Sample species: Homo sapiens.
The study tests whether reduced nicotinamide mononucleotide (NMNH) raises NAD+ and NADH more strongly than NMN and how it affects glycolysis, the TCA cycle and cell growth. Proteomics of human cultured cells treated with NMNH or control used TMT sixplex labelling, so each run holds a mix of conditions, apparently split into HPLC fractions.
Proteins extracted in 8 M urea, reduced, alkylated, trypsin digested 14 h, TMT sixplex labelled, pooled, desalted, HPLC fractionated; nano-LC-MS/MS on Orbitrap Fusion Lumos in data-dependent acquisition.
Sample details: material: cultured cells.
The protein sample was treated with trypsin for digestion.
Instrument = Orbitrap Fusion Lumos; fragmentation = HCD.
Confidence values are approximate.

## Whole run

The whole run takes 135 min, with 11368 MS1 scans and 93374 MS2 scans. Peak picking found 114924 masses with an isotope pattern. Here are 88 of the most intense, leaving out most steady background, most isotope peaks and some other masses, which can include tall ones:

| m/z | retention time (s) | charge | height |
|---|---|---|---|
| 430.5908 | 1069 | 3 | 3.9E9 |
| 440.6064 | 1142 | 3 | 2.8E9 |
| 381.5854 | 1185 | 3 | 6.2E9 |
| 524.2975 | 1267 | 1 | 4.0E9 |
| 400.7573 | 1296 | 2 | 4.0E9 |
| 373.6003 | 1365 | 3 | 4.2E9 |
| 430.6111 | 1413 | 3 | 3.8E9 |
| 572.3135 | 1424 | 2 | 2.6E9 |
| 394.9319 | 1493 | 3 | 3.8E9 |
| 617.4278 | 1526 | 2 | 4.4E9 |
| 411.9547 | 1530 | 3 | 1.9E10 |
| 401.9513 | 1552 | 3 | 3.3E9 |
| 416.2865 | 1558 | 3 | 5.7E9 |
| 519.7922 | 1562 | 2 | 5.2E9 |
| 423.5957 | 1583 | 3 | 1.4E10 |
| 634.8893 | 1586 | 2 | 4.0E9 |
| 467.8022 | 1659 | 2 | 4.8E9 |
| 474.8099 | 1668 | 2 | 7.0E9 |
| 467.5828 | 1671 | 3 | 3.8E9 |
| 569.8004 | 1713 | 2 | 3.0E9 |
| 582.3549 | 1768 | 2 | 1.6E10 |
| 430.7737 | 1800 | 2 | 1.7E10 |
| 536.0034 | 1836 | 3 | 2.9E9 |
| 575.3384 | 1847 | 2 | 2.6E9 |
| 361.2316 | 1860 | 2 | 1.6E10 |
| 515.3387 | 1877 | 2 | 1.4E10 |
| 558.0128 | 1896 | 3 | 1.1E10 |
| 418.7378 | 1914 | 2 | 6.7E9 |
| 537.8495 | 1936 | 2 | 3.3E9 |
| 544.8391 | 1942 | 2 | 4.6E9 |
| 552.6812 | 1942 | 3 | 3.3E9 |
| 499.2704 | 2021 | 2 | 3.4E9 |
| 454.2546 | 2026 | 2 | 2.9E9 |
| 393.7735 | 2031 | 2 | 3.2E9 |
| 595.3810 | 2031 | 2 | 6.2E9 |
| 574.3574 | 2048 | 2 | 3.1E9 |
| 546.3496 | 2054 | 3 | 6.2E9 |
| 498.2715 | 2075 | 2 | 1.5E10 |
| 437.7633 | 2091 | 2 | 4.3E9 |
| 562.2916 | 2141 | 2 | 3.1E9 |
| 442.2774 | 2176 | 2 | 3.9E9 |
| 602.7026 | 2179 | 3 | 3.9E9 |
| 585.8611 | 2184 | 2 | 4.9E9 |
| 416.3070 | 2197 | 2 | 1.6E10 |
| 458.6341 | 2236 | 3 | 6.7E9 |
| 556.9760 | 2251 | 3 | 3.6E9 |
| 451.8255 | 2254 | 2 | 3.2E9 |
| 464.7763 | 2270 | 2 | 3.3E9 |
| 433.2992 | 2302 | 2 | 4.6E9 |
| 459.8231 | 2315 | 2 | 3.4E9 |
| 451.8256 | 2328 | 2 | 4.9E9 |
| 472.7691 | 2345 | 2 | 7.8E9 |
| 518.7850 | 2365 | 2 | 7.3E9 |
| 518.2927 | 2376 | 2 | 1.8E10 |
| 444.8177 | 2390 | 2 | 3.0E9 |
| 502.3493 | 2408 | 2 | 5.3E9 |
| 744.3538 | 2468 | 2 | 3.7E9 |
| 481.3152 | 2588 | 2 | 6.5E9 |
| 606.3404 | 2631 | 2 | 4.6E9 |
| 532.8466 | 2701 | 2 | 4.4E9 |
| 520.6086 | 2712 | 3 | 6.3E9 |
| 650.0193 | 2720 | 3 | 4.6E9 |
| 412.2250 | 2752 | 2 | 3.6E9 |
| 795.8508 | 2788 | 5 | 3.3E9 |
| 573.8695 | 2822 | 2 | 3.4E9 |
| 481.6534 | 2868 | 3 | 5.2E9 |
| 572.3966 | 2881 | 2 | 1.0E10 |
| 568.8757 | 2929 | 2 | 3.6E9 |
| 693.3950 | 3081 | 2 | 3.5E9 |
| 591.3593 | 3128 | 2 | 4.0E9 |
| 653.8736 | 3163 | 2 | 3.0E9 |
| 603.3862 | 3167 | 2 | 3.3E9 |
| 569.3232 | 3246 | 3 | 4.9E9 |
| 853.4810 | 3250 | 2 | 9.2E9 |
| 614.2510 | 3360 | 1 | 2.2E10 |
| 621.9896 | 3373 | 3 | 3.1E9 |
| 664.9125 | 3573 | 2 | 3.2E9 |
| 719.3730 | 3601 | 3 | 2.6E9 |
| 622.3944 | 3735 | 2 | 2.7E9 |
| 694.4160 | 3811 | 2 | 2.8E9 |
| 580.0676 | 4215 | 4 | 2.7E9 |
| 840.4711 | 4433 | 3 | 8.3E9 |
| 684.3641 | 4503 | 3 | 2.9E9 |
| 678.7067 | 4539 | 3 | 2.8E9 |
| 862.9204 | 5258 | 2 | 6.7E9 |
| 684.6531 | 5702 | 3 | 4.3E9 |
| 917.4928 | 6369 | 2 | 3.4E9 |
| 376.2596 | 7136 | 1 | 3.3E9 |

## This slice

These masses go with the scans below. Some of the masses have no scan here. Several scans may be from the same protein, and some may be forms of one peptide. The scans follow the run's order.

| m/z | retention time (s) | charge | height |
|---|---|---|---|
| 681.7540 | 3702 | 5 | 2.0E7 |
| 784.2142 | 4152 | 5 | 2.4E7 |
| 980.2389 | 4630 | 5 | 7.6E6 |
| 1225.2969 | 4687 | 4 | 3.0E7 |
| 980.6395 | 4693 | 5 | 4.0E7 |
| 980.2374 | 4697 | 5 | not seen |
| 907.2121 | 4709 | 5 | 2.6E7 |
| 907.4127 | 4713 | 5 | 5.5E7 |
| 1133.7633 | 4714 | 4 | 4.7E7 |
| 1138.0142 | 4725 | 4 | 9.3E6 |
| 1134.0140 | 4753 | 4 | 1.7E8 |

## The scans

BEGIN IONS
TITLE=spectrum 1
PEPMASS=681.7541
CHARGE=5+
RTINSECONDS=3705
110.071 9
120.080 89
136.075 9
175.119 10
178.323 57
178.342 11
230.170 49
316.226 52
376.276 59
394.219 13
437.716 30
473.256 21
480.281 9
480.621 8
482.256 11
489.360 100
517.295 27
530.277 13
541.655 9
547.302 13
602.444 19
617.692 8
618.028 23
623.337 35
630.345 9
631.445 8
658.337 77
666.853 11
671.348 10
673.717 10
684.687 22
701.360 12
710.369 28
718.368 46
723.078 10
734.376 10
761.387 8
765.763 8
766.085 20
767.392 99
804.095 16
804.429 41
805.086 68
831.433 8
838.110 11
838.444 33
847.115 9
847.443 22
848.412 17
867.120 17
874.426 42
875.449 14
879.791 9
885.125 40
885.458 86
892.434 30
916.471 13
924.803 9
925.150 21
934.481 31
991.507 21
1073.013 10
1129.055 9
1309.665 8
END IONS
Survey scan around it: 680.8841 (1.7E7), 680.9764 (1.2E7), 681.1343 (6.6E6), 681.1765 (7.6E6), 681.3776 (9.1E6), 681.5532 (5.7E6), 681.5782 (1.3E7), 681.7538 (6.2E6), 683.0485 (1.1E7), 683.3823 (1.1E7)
Assignments: 376.28 (y1 +K(+229.16)), 631.45 (y3 +VR), 316.23 (y3++), 517.30 (y7++), 623.34 (y9++ +PD), 666.85 (y10++ +S), 710.37 (y11++ +S), 684.69 (y14+++ +K(+229.16)C(+57.02)D), 718.37 (y15+++ +T), 767.39 (y16+++ +F), 805.09 (y17+++ +L), 838.11 (y18+++ +V), 867.12 (y19+++ +S), 473.26 (b2 +(+229.16)-QD), 530.28 (b3 +G), 658.34 (b4 +Q), 892.43 (b6 +FS), 991.51 (b7 +V), 701.36 (y11-H2O++), 874.43 (b6-H2O), 630.35 (a4), 734.38 (TK(+229.16)C(+57.02)D internal), 120.08 (imm. F), 230.17 (tag ion), 838.44 (y18+++ iso1)
Potential peptides:
1. (+229.16)-QDGQFSVLFTK(+229.16)C(+57.02)DSSPDSAEDVRK(+229.16) as its M+1 isotope | secure

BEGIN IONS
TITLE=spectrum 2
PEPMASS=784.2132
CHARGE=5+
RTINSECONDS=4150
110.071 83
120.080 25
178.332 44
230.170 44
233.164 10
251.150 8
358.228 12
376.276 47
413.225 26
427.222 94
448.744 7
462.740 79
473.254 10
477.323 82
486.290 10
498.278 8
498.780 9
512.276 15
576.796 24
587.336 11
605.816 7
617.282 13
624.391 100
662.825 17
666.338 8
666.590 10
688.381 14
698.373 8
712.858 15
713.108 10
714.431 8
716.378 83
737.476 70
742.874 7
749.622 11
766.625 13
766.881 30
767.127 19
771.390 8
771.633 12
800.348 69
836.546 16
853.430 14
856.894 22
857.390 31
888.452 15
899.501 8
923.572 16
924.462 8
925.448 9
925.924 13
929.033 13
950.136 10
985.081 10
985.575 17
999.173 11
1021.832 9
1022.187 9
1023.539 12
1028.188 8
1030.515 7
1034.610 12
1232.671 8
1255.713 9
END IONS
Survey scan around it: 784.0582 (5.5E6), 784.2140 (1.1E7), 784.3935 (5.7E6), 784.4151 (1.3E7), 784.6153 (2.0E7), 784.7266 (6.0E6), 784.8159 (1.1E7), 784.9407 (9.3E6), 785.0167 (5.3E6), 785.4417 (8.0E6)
Assignments: 376.28 (y1 +K(+229.16)), 477.32 (y2 +T), 624.39 (y3 +F), 737.48 (y4 +L), 836.55 (y5 +V), 923.57 (y6 +S), 1255.71 (y9 +GQF), 985.08 (y13++), 1034.61 (y14++ +V), 358.23 (b1 +(+229.16)-Q), 486.29 (b2 +Q), 587.34 (b3 +T), 716.38 (b4 +Q(+0.98)), 853.43 (b5 +H), 427.22 (b5++), 924.46 (b6 +A), 462.74 (b6++), 1023.54 (b7 +V), 512.28 (b7++), 576.80 (b8++ +E), 662.83 (b10++ +GD), 800.35 (b12++ +C(+57.02)D), 856.89 (b13++ +I), 617.28 (b14+++ +H), 698.37 (b4-H2O), 688.38 (a4), 251.15 (IH internal), 714.43 (LK(+229.16)QD internal), 110.07 (imm. H), 120.08 (imm. F), 230.17 (tag ion), 857.39 (b13++ iso1), 985.58 (y13++ iso1)
Potential peptides:
1. (+229.16)-QQTQ(+0.98)HAVEGDC(+57.02)DIHVLK(+229.16)QDGQFSVLFTK(+229.16) | secure

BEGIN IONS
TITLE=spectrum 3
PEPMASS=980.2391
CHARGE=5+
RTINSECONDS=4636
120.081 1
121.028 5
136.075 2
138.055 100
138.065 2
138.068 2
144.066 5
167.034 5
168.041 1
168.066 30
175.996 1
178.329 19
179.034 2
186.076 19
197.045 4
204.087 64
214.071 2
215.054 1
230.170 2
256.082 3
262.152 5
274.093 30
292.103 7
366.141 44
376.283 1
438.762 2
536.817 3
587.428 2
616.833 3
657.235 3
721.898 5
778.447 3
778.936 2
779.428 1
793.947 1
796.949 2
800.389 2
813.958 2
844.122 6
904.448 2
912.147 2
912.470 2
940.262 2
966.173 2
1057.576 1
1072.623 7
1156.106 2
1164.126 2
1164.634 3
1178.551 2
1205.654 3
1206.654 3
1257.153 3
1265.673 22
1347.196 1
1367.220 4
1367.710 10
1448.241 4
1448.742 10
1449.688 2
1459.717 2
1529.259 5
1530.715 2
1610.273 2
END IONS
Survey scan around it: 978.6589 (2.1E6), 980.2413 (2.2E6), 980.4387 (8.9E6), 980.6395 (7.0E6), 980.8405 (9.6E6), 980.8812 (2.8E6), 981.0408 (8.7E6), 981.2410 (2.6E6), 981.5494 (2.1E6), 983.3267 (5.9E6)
Assignments: 262.15 (y2 +SR), 587.43 (b1 +(+229.16)-K(+229.16)), 1072.62 (b5), 536.82 (b5++), 616.83 (b6++ +C(+57.02)), 721.90 (b8++ +PL), 778.45 (b9++ +L), 813.96 (b10++ +A), 138.06 (HexNAc fragment), 144.07 (HexNAc fragment), 168.07 (HexNAc-2H2O), 186.08 (HexNAc-H2O), 204.09 (HexNAc), 274.09 (NeuAc-H2O), 292.10 (NeuAc), 366.14 (HexHexNAc), 657.24 (HexHexNAcNeuAc), 844.12 (Y1+++), 1164.13 (Y0++), 1265.67 (Y1++), 1367.22 (Y2++), 1448.24 (Y3++), 1529.26 (Y4++), 230.17 (tag ion), 1164.63 (Y0++ iso1), 1367.71 (Y2++ iso1), 1448.74 (Y3++ iso1)
Potential peptides:
1. (+229.16)-K(+229.16)LC(+57.02)PDC(+57.02)PLLAPLN(+2569.90)DSR | probable

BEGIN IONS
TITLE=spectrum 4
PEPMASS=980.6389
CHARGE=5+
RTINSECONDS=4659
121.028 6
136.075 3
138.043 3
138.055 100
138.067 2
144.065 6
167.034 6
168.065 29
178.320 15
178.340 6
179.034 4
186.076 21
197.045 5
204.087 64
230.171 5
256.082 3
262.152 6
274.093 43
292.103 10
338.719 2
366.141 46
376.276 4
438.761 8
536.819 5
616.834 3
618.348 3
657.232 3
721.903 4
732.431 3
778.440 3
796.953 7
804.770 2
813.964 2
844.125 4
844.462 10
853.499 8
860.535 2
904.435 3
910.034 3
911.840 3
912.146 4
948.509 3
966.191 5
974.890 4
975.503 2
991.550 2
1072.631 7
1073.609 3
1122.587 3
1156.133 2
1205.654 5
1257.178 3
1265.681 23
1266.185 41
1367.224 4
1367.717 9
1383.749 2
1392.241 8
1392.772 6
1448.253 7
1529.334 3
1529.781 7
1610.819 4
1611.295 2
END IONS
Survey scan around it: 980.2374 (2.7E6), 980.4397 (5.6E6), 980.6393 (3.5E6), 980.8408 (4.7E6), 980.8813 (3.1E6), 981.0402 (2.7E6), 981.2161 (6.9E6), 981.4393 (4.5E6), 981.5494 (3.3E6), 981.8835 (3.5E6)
Assignments: 262.15 (y2 +SR), 1072.63 (b5), 536.82 (b5++), 616.83 (b6++ +C(+57.02)), 721.90 (b8++ +PL), 778.44 (b9++ +L), 813.96 (b10++ +A), 910.03 (b12-H2O++), 138.06 (HexNAc fragment), 144.07 (HexNAc fragment), 168.07 (HexNAc-2H2O), 186.08 (HexNAc-H2O), 204.09 (HexNAc), 274.09 (NeuAc-H2O), 292.10 (NeuAc), 366.14 (HexHexNAc), 657.23 (HexHexNAcNeuAc), 844.13 (Y1+++), 1265.68 (Y1++), 1367.22 (Y2++), 1448.25 (Y3++), 230.17 (tag ion), 844.46 (Y1+++ iso1), 1266.19 (Y1++ iso1), 1367.72 (Y2++ iso1)
Potential peptides:
1. (+229.16)-K(+229.16)LC(+57.02)PDC(+57.02)PLLAPLN(+2569.90)DSR as its M+2 isotope | probable

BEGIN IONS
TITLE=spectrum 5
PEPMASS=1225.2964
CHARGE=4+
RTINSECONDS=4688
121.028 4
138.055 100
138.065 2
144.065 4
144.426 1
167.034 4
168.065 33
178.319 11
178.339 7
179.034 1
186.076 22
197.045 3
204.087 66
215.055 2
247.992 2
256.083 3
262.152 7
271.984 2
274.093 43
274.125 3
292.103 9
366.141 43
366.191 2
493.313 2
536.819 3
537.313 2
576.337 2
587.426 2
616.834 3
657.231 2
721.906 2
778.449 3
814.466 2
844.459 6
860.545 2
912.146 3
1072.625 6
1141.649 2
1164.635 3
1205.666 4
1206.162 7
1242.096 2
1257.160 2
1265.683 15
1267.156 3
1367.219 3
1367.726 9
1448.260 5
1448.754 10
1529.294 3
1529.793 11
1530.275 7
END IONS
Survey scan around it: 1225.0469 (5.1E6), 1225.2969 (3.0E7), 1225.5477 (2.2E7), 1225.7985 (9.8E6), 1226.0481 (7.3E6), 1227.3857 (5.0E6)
Assignments: 262.15 (y2 +SR), 587.43 (b1 +(+229.16)-K(+229.16)), 860.55 (b3 +LC(+57.02)), 1072.63 (b5 +PD), 536.82 (b5++), 616.83 (b6++ +C(+57.02)), 721.91 (b8++ +PL), 778.45 (b9++ +L), 138.06 (HexNAc fragment), 144.07 (HexNAc fragment), 168.07 (HexNAc-2H2O), 186.08 (HexNAc-H2O), 204.09 (HexNAc), 274.09 (NeuAc-H2O), 292.10 (NeuAc), 366.14 (HexHexNAc), 657.23 (HexHexNAcNeuAc), 1265.68 (Y1++), 1367.22 (Y2++), 1448.26 (Y3++), 1529.29 (Y4++), 274.13 (LC(+57.02) internal), 1367.73 (Y2++ iso1), 1448.75 (Y3++ iso1), 1529.79 (Y4++ iso1)
Potential peptides:
1. (+229.16)-K(+229.16)LC(+57.02)PDC(+57.02)PLLAPLN(+2569.90)DSR as its M+1 isotope | probable

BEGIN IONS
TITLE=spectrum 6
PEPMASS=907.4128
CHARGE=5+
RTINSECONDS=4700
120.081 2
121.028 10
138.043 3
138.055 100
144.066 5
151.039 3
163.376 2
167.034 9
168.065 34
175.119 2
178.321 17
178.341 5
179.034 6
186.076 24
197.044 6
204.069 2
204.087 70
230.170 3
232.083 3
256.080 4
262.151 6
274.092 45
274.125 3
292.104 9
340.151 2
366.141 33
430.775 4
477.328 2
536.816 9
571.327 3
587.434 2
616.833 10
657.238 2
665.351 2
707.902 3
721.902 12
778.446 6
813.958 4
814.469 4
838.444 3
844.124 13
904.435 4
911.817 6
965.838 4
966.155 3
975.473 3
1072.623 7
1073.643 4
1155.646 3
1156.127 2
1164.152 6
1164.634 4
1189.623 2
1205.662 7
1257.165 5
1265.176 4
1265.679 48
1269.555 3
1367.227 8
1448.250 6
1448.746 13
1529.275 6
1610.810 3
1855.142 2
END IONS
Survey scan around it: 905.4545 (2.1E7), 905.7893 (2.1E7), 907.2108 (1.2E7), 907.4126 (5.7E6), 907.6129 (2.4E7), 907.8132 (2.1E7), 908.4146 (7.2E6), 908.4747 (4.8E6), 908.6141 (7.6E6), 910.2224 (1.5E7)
Assignments: 175.12 (y1 +R), 262.15 (y2 +S), 587.43 (b1 +(+229.16)-K(+229.16)), 430.78 (b3++ +LC(+57.02)), 1072.62 (b5 +PD), 536.82 (b5++), 616.83 (b6++ +C(+57.02)), 665.35 (b7++ +P), 721.90 (b8++ +L), 778.45 (b9++ +L), 813.96 (b10++ +A), 138.06 (HexNAc fragment), 144.07 (HexNAc fragment), 168.07 (HexNAc-2H2O), 186.08 (HexNAc-H2O), 204.09 (HexNAc), 274.09 (NeuAc-H2O), 292.10 (NeuAc), 366.14 (HexHexNAc), 657.24 (HexHexNAcNeuAc), 844.12 (Y1+++), 911.82 (Y2+++), 965.84 (Y3+++), 1164.15 (Y0++), 1265.68 (Y1++), 1367.23 (Y2++), 1448.25 (Y3++), 1529.28 (Y4++), 274.13 (LC(+57.02) internal), 230.17 (tag ion), 1448.75 (Y3++ iso1)
Potential peptides:
1. (+229.16)-K(+229.16)LC(+57.02)PDC(+57.02)PLLAPLN(+2204.77)DSR as its M+1 isotope | probable

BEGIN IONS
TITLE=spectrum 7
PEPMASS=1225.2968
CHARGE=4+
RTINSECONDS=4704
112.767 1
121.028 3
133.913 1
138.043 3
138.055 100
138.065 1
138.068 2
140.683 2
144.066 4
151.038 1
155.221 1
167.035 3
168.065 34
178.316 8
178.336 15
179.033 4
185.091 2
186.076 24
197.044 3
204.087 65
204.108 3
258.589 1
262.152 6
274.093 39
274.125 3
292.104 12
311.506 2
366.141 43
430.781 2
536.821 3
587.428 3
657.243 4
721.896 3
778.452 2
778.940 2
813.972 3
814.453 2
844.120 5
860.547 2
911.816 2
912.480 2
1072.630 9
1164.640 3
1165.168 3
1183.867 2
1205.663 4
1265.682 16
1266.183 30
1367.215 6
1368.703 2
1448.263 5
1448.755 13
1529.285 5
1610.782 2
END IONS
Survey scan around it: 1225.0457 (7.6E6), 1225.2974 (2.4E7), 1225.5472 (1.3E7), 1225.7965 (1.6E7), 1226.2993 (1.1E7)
Assignments: 262.15 (y2 +SR), 587.43 (b1 +(+229.16)-K(+229.16)), 860.55 (b3 +LC(+57.02)), 430.78 (b3++), 1072.63 (b5 +PD), 536.82 (b5++), 721.90 (b8++ +C(+57.02)PL), 778.45 (b9++ +L), 813.97 (b10++ +A), 138.06 (HexNAc fragment), 144.07 (HexNAc fragment), 168.07 (HexNAc-2H2O), 186.08 (HexNAc-H2O), 204.09 (HexNAc), 274.09 (NeuAc-H2O), 292.10 (NeuAc), 366.14 (HexHexNAc), 657.24 (HexHexNAcNeuAc), 844.12 (Y1+++), 911.82 (Y2+++), 1265.68 (Y1++), 1367.22 (Y2++), 1448.26 (Y3++), 1529.29 (Y4++), 274.13 (LC(+57.02) internal), 1266.18 (Y1++ iso1), 1448.76 (Y3++ iso1)
Potential peptides:
1. (+229.16)-K(+229.16)LC(+57.02)PDC(+57.02)PLLAPLN(+2569.90)DSR as its M+1 isotope | probable

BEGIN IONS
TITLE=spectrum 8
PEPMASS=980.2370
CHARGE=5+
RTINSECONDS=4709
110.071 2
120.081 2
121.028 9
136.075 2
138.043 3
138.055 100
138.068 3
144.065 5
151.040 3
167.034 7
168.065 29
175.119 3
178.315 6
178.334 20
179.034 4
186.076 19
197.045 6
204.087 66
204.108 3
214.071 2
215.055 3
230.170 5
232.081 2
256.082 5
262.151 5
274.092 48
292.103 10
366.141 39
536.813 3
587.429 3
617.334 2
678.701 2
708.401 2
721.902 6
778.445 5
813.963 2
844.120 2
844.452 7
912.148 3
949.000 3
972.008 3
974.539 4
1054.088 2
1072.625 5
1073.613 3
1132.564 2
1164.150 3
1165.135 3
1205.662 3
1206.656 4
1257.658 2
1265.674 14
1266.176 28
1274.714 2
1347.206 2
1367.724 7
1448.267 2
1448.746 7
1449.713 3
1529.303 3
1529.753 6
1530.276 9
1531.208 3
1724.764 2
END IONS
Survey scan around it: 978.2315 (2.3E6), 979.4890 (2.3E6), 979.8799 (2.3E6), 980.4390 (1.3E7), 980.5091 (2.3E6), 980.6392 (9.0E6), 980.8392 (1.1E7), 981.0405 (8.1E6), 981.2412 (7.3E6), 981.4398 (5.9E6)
Assignments: 175.12 (y1 +R), 262.15 (y2 +S), 587.43 (b1 +(+229.16)-K(+229.16)), 1072.63 (b5), 536.81 (b5++), 721.90 (b8++ +C(+57.02)PL), 778.45 (b9++ +L), 813.96 (b10++ +A), 1449.71 (y13-H2O), 138.06 (HexNAc fragment), 144.07 (HexNAc fragment), 168.07 (HexNAc-2H2O), 186.08 (HexNAc-H2O), 204.09 (HexNAc), 274.09 (NeuAc-H2O), 292.10 (NeuAc), 366.14 (HexHexNAc), 844.12 (Y1+++), 1164.15 (Y0++), 1265.67 (Y1++), 230.17 (tag ion), 1266.18 (Y1++ iso1)
Potential peptides:
1. (+229.16)-K(+229.16)LC(+57.02)PDC(+57.02)PLLAPLN(+2569.90)DSR | probable

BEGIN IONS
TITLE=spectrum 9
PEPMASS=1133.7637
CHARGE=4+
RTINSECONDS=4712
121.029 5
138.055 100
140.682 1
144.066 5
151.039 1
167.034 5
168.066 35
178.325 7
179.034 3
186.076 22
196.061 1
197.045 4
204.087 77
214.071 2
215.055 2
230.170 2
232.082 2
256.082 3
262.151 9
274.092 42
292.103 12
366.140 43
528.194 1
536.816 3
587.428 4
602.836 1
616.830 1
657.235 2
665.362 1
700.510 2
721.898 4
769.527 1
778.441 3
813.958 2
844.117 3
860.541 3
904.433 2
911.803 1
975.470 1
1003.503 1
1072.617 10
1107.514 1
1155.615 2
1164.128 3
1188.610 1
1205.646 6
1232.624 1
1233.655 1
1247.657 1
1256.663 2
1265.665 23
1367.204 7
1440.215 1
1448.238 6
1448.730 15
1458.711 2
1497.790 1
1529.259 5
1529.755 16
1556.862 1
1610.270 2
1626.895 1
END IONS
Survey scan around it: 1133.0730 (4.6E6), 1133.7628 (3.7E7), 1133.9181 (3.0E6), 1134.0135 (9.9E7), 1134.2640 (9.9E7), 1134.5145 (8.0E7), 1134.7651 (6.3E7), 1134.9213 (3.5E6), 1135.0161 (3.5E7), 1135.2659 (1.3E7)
Assignments: 262.15 (y2 +SR), 587.43 (b1 +(+229.16)-K(+229.16)), 700.51 (b2 +L), 860.54 (b3 +C(+57.02)), 1072.62 (b5 +PD), 536.82 (b5++), 616.83 (b6++ +C(+57.02)), 665.36 (b7++ +P), 721.90 (b8++ +L), 778.44 (b9++ +L), 1626.90 (b10 +A), 813.96 (b10++), 138.06 (HexNAc fragment), 144.07 (HexNAc fragment), 168.07 (HexNAc-2H2O), 186.08 (HexNAc-H2O), 204.09 (HexNAc), 274.09 (NeuAc-H2O), 292.10 (NeuAc), 366.14 (HexHexNAc), 528.19 (Hex2HexNAc), 657.24 (HexHexNAcNeuAc), 844.12 (Y1+++), 911.80 (Y2+++), 1164.13 (Y0++), 1265.67 (Y1++), 1367.20 (Y2++), 1448.24 (Y3++), 1529.26 (Y4++), 230.17 (tag ion), 1448.73 (Y3++ iso1), 1529.76 (Y4++ iso1)
Potential peptides:
1. (+229.16)-K(+229.16)LC(+57.02)PDC(+57.02)PLLAPLN(+2204.77)DSR | probable

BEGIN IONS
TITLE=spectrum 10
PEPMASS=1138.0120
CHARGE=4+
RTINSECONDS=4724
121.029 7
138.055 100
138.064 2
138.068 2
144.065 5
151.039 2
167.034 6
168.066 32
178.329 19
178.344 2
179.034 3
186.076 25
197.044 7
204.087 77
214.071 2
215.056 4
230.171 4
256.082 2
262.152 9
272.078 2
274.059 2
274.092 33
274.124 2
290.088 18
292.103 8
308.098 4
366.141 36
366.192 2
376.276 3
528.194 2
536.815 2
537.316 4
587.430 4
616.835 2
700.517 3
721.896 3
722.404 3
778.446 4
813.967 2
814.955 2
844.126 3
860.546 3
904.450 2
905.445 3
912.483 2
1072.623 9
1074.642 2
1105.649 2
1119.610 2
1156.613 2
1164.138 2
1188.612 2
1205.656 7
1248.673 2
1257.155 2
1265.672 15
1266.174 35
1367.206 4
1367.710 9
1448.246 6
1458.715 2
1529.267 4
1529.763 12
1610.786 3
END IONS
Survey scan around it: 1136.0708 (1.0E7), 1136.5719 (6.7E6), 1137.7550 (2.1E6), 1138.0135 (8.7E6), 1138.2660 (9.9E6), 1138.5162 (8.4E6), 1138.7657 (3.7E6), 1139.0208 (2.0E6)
Assignments: 262.15 (y2 +SR), 587.43 (b1 +(+229.16)-K(+229.16)), 700.52 (b2 +L), 860.55 (b3 +C(+57.02)), 1072.62 (b5 +PD), 536.82 (b5++), 616.84 (b6++ +C(+57.02)), 721.90 (b8++ +PL), 778.45 (b9++ +L), 813.97 (b10++ +A), 138.06 (HexNAc fragment), 144.07 (HexNAc fragment), 168.07 (HexNAc-2H2O), 186.08 (HexNAc-H2O), 204.09 (HexNAc), 274.09 (NeuAc-H2O), 290.09 (NeuGc-H2O), 292.10 (NeuAc), 308.10 (NeuGc), 366.14 (HexHexNAc), 528.19 (Hex2HexNAc), 844.13 (Y1+++), 1164.14 (Y0++), 1265.67 (Y1++), 1367.21 (Y2++), 1448.25 (Y3++), 1529.27 (Y4++), 274.12 (LC(+57.02) internal), 230.17 (tag ion), 537.32 (b5++ iso1), 722.40 (b8++ iso1), 1266.17 (Y1++ iso1), 1367.71 (Y2++ iso1), 1529.76 (Y4++ iso1)
Potential peptides:
1. (+229.16)-K(+229.16)LC(+57.02)PDC(+57.02)PLLAPLN(+2220.77)DSR as its M+1 isotope | probable

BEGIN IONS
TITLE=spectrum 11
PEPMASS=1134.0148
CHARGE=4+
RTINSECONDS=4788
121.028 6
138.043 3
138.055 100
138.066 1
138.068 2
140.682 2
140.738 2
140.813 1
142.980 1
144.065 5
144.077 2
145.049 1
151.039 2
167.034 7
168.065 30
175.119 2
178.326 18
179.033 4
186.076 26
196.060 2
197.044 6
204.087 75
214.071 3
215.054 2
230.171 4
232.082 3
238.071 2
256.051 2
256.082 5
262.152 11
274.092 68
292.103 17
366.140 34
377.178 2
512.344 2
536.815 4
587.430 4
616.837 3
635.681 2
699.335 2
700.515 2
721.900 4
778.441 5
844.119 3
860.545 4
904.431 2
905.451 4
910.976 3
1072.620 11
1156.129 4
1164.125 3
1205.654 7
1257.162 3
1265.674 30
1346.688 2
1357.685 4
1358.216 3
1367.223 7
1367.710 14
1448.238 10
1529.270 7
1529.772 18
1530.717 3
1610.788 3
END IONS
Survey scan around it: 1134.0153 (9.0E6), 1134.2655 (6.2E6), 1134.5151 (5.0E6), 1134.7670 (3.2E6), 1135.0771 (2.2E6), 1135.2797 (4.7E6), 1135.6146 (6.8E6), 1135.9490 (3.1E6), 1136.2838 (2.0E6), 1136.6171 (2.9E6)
Assignments: 175.12 (y1 +R), 262.15 (y2 +S), 377.18 (y3 +D), 587.43 (b1 +(+229.16)-K(+229.16)), 700.52 (b2 +L), 860.55 (b3 +C(+57.02)), 1072.62 (b5 +PD), 536.82 (b5++), 616.84 (b6++ +C(+57.02)), 721.90 (b8++ +PL), 778.44 (b9++ +L), 138.06 (HexNAc fragment), 144.07 (HexNAc fragment), 168.07 (HexNAc-2H2O), 186.08 (HexNAc-H2O), 204.09 (HexNAc), 274.09 (NeuAc-H2O), 292.10 (NeuAc), 366.14 (HexHexNAc), 844.12 (Y1+++), 1265.67 (Y1++), 1367.22 (Y2++), 1448.24 (Y3++), 1529.27 (Y4++), 230.17 (tag ion), 1529.77 (Y4++ iso1)
Potential peptides:
1. (+229.16)-K(+229.16)LC(+57.02)PDC(+57.02)PLLAPLN(+2204.77)DSR as its M+1 isotope | probable

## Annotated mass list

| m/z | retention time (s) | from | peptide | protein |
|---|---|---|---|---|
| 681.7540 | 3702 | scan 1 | (+229.16)-QDGQFSVLFTK(+229.16)C(+57.02)DSSPDSAEDVRK(+229.16) as its M+1 isotope | AHSG of Bos taurus, a contaminant |
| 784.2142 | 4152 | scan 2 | (+229.16)-QQTQ(+0.98)HAVEGDC(+57.02)DIHVLK(+229.16)QDGQFSVLFTK(+229.16) | AHSG of Bos taurus, a contaminant |
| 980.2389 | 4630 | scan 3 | (+229.16)-K(+229.16)LC(+57.02)PDC(+57.02)PLLAPLN(+2569.90)DSR | AHSG of Bos taurus, a contaminant |
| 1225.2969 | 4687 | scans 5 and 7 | (+229.16)-K(+229.16)LC(+57.02)PDC(+57.02)PLLAPLN(+2569.90)DSR as its M+1 isotope | AHSG of Bos taurus, a contaminant |
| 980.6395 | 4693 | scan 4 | (+229.16)-K(+229.16)LC(+57.02)PDC(+57.02)PLLAPLN(+2569.90)DSR as its M+2 isotope | AHSG of Bos taurus, a contaminant |
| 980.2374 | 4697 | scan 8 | (+229.16)-K(+229.16)LC(+57.02)PDC(+57.02)PLLAPLN(+2569.90)DSR | AHSG of Bos taurus, a contaminant |
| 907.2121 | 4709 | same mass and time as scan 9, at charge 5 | (+229.16)-K(+229.16)LC(+57.02)PDC(+57.02)PLLAPLN(+2204.77)DSR | AHSG of Bos taurus, a contaminant |
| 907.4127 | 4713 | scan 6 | (+229.16)-K(+229.16)LC(+57.02)PDC(+57.02)PLLAPLN(+2204.77)DSR as its M+1 isotope | AHSG of Bos taurus, a contaminant |
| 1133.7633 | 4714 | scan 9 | (+229.16)-K(+229.16)LC(+57.02)PDC(+57.02)PLLAPLN(+2204.77)DSR | AHSG of Bos taurus, a contaminant |
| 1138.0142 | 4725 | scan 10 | (+229.16)-K(+229.16)LC(+57.02)PDC(+57.02)PLLAPLN(+2220.77)DSR as its M+1 isotope | AHSG of Bos taurus, a contaminant |
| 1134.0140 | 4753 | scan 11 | (+229.16)-K(+229.16)LC(+57.02)PDC(+57.02)PLLAPLN(+2204.77)DSR as its M+1 isotope | AHSG of Bos taurus, a contaminant |

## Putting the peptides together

- Scans 1, 2, 3, 4, 5, 6, 7, 8, 9, 10 and 11: 3 peptides of Alpha-2-HS-glycoprotein (AHSG, P12763, Bos taurus), a common contaminant. These scans cover residues 104-159 of its 359 residues.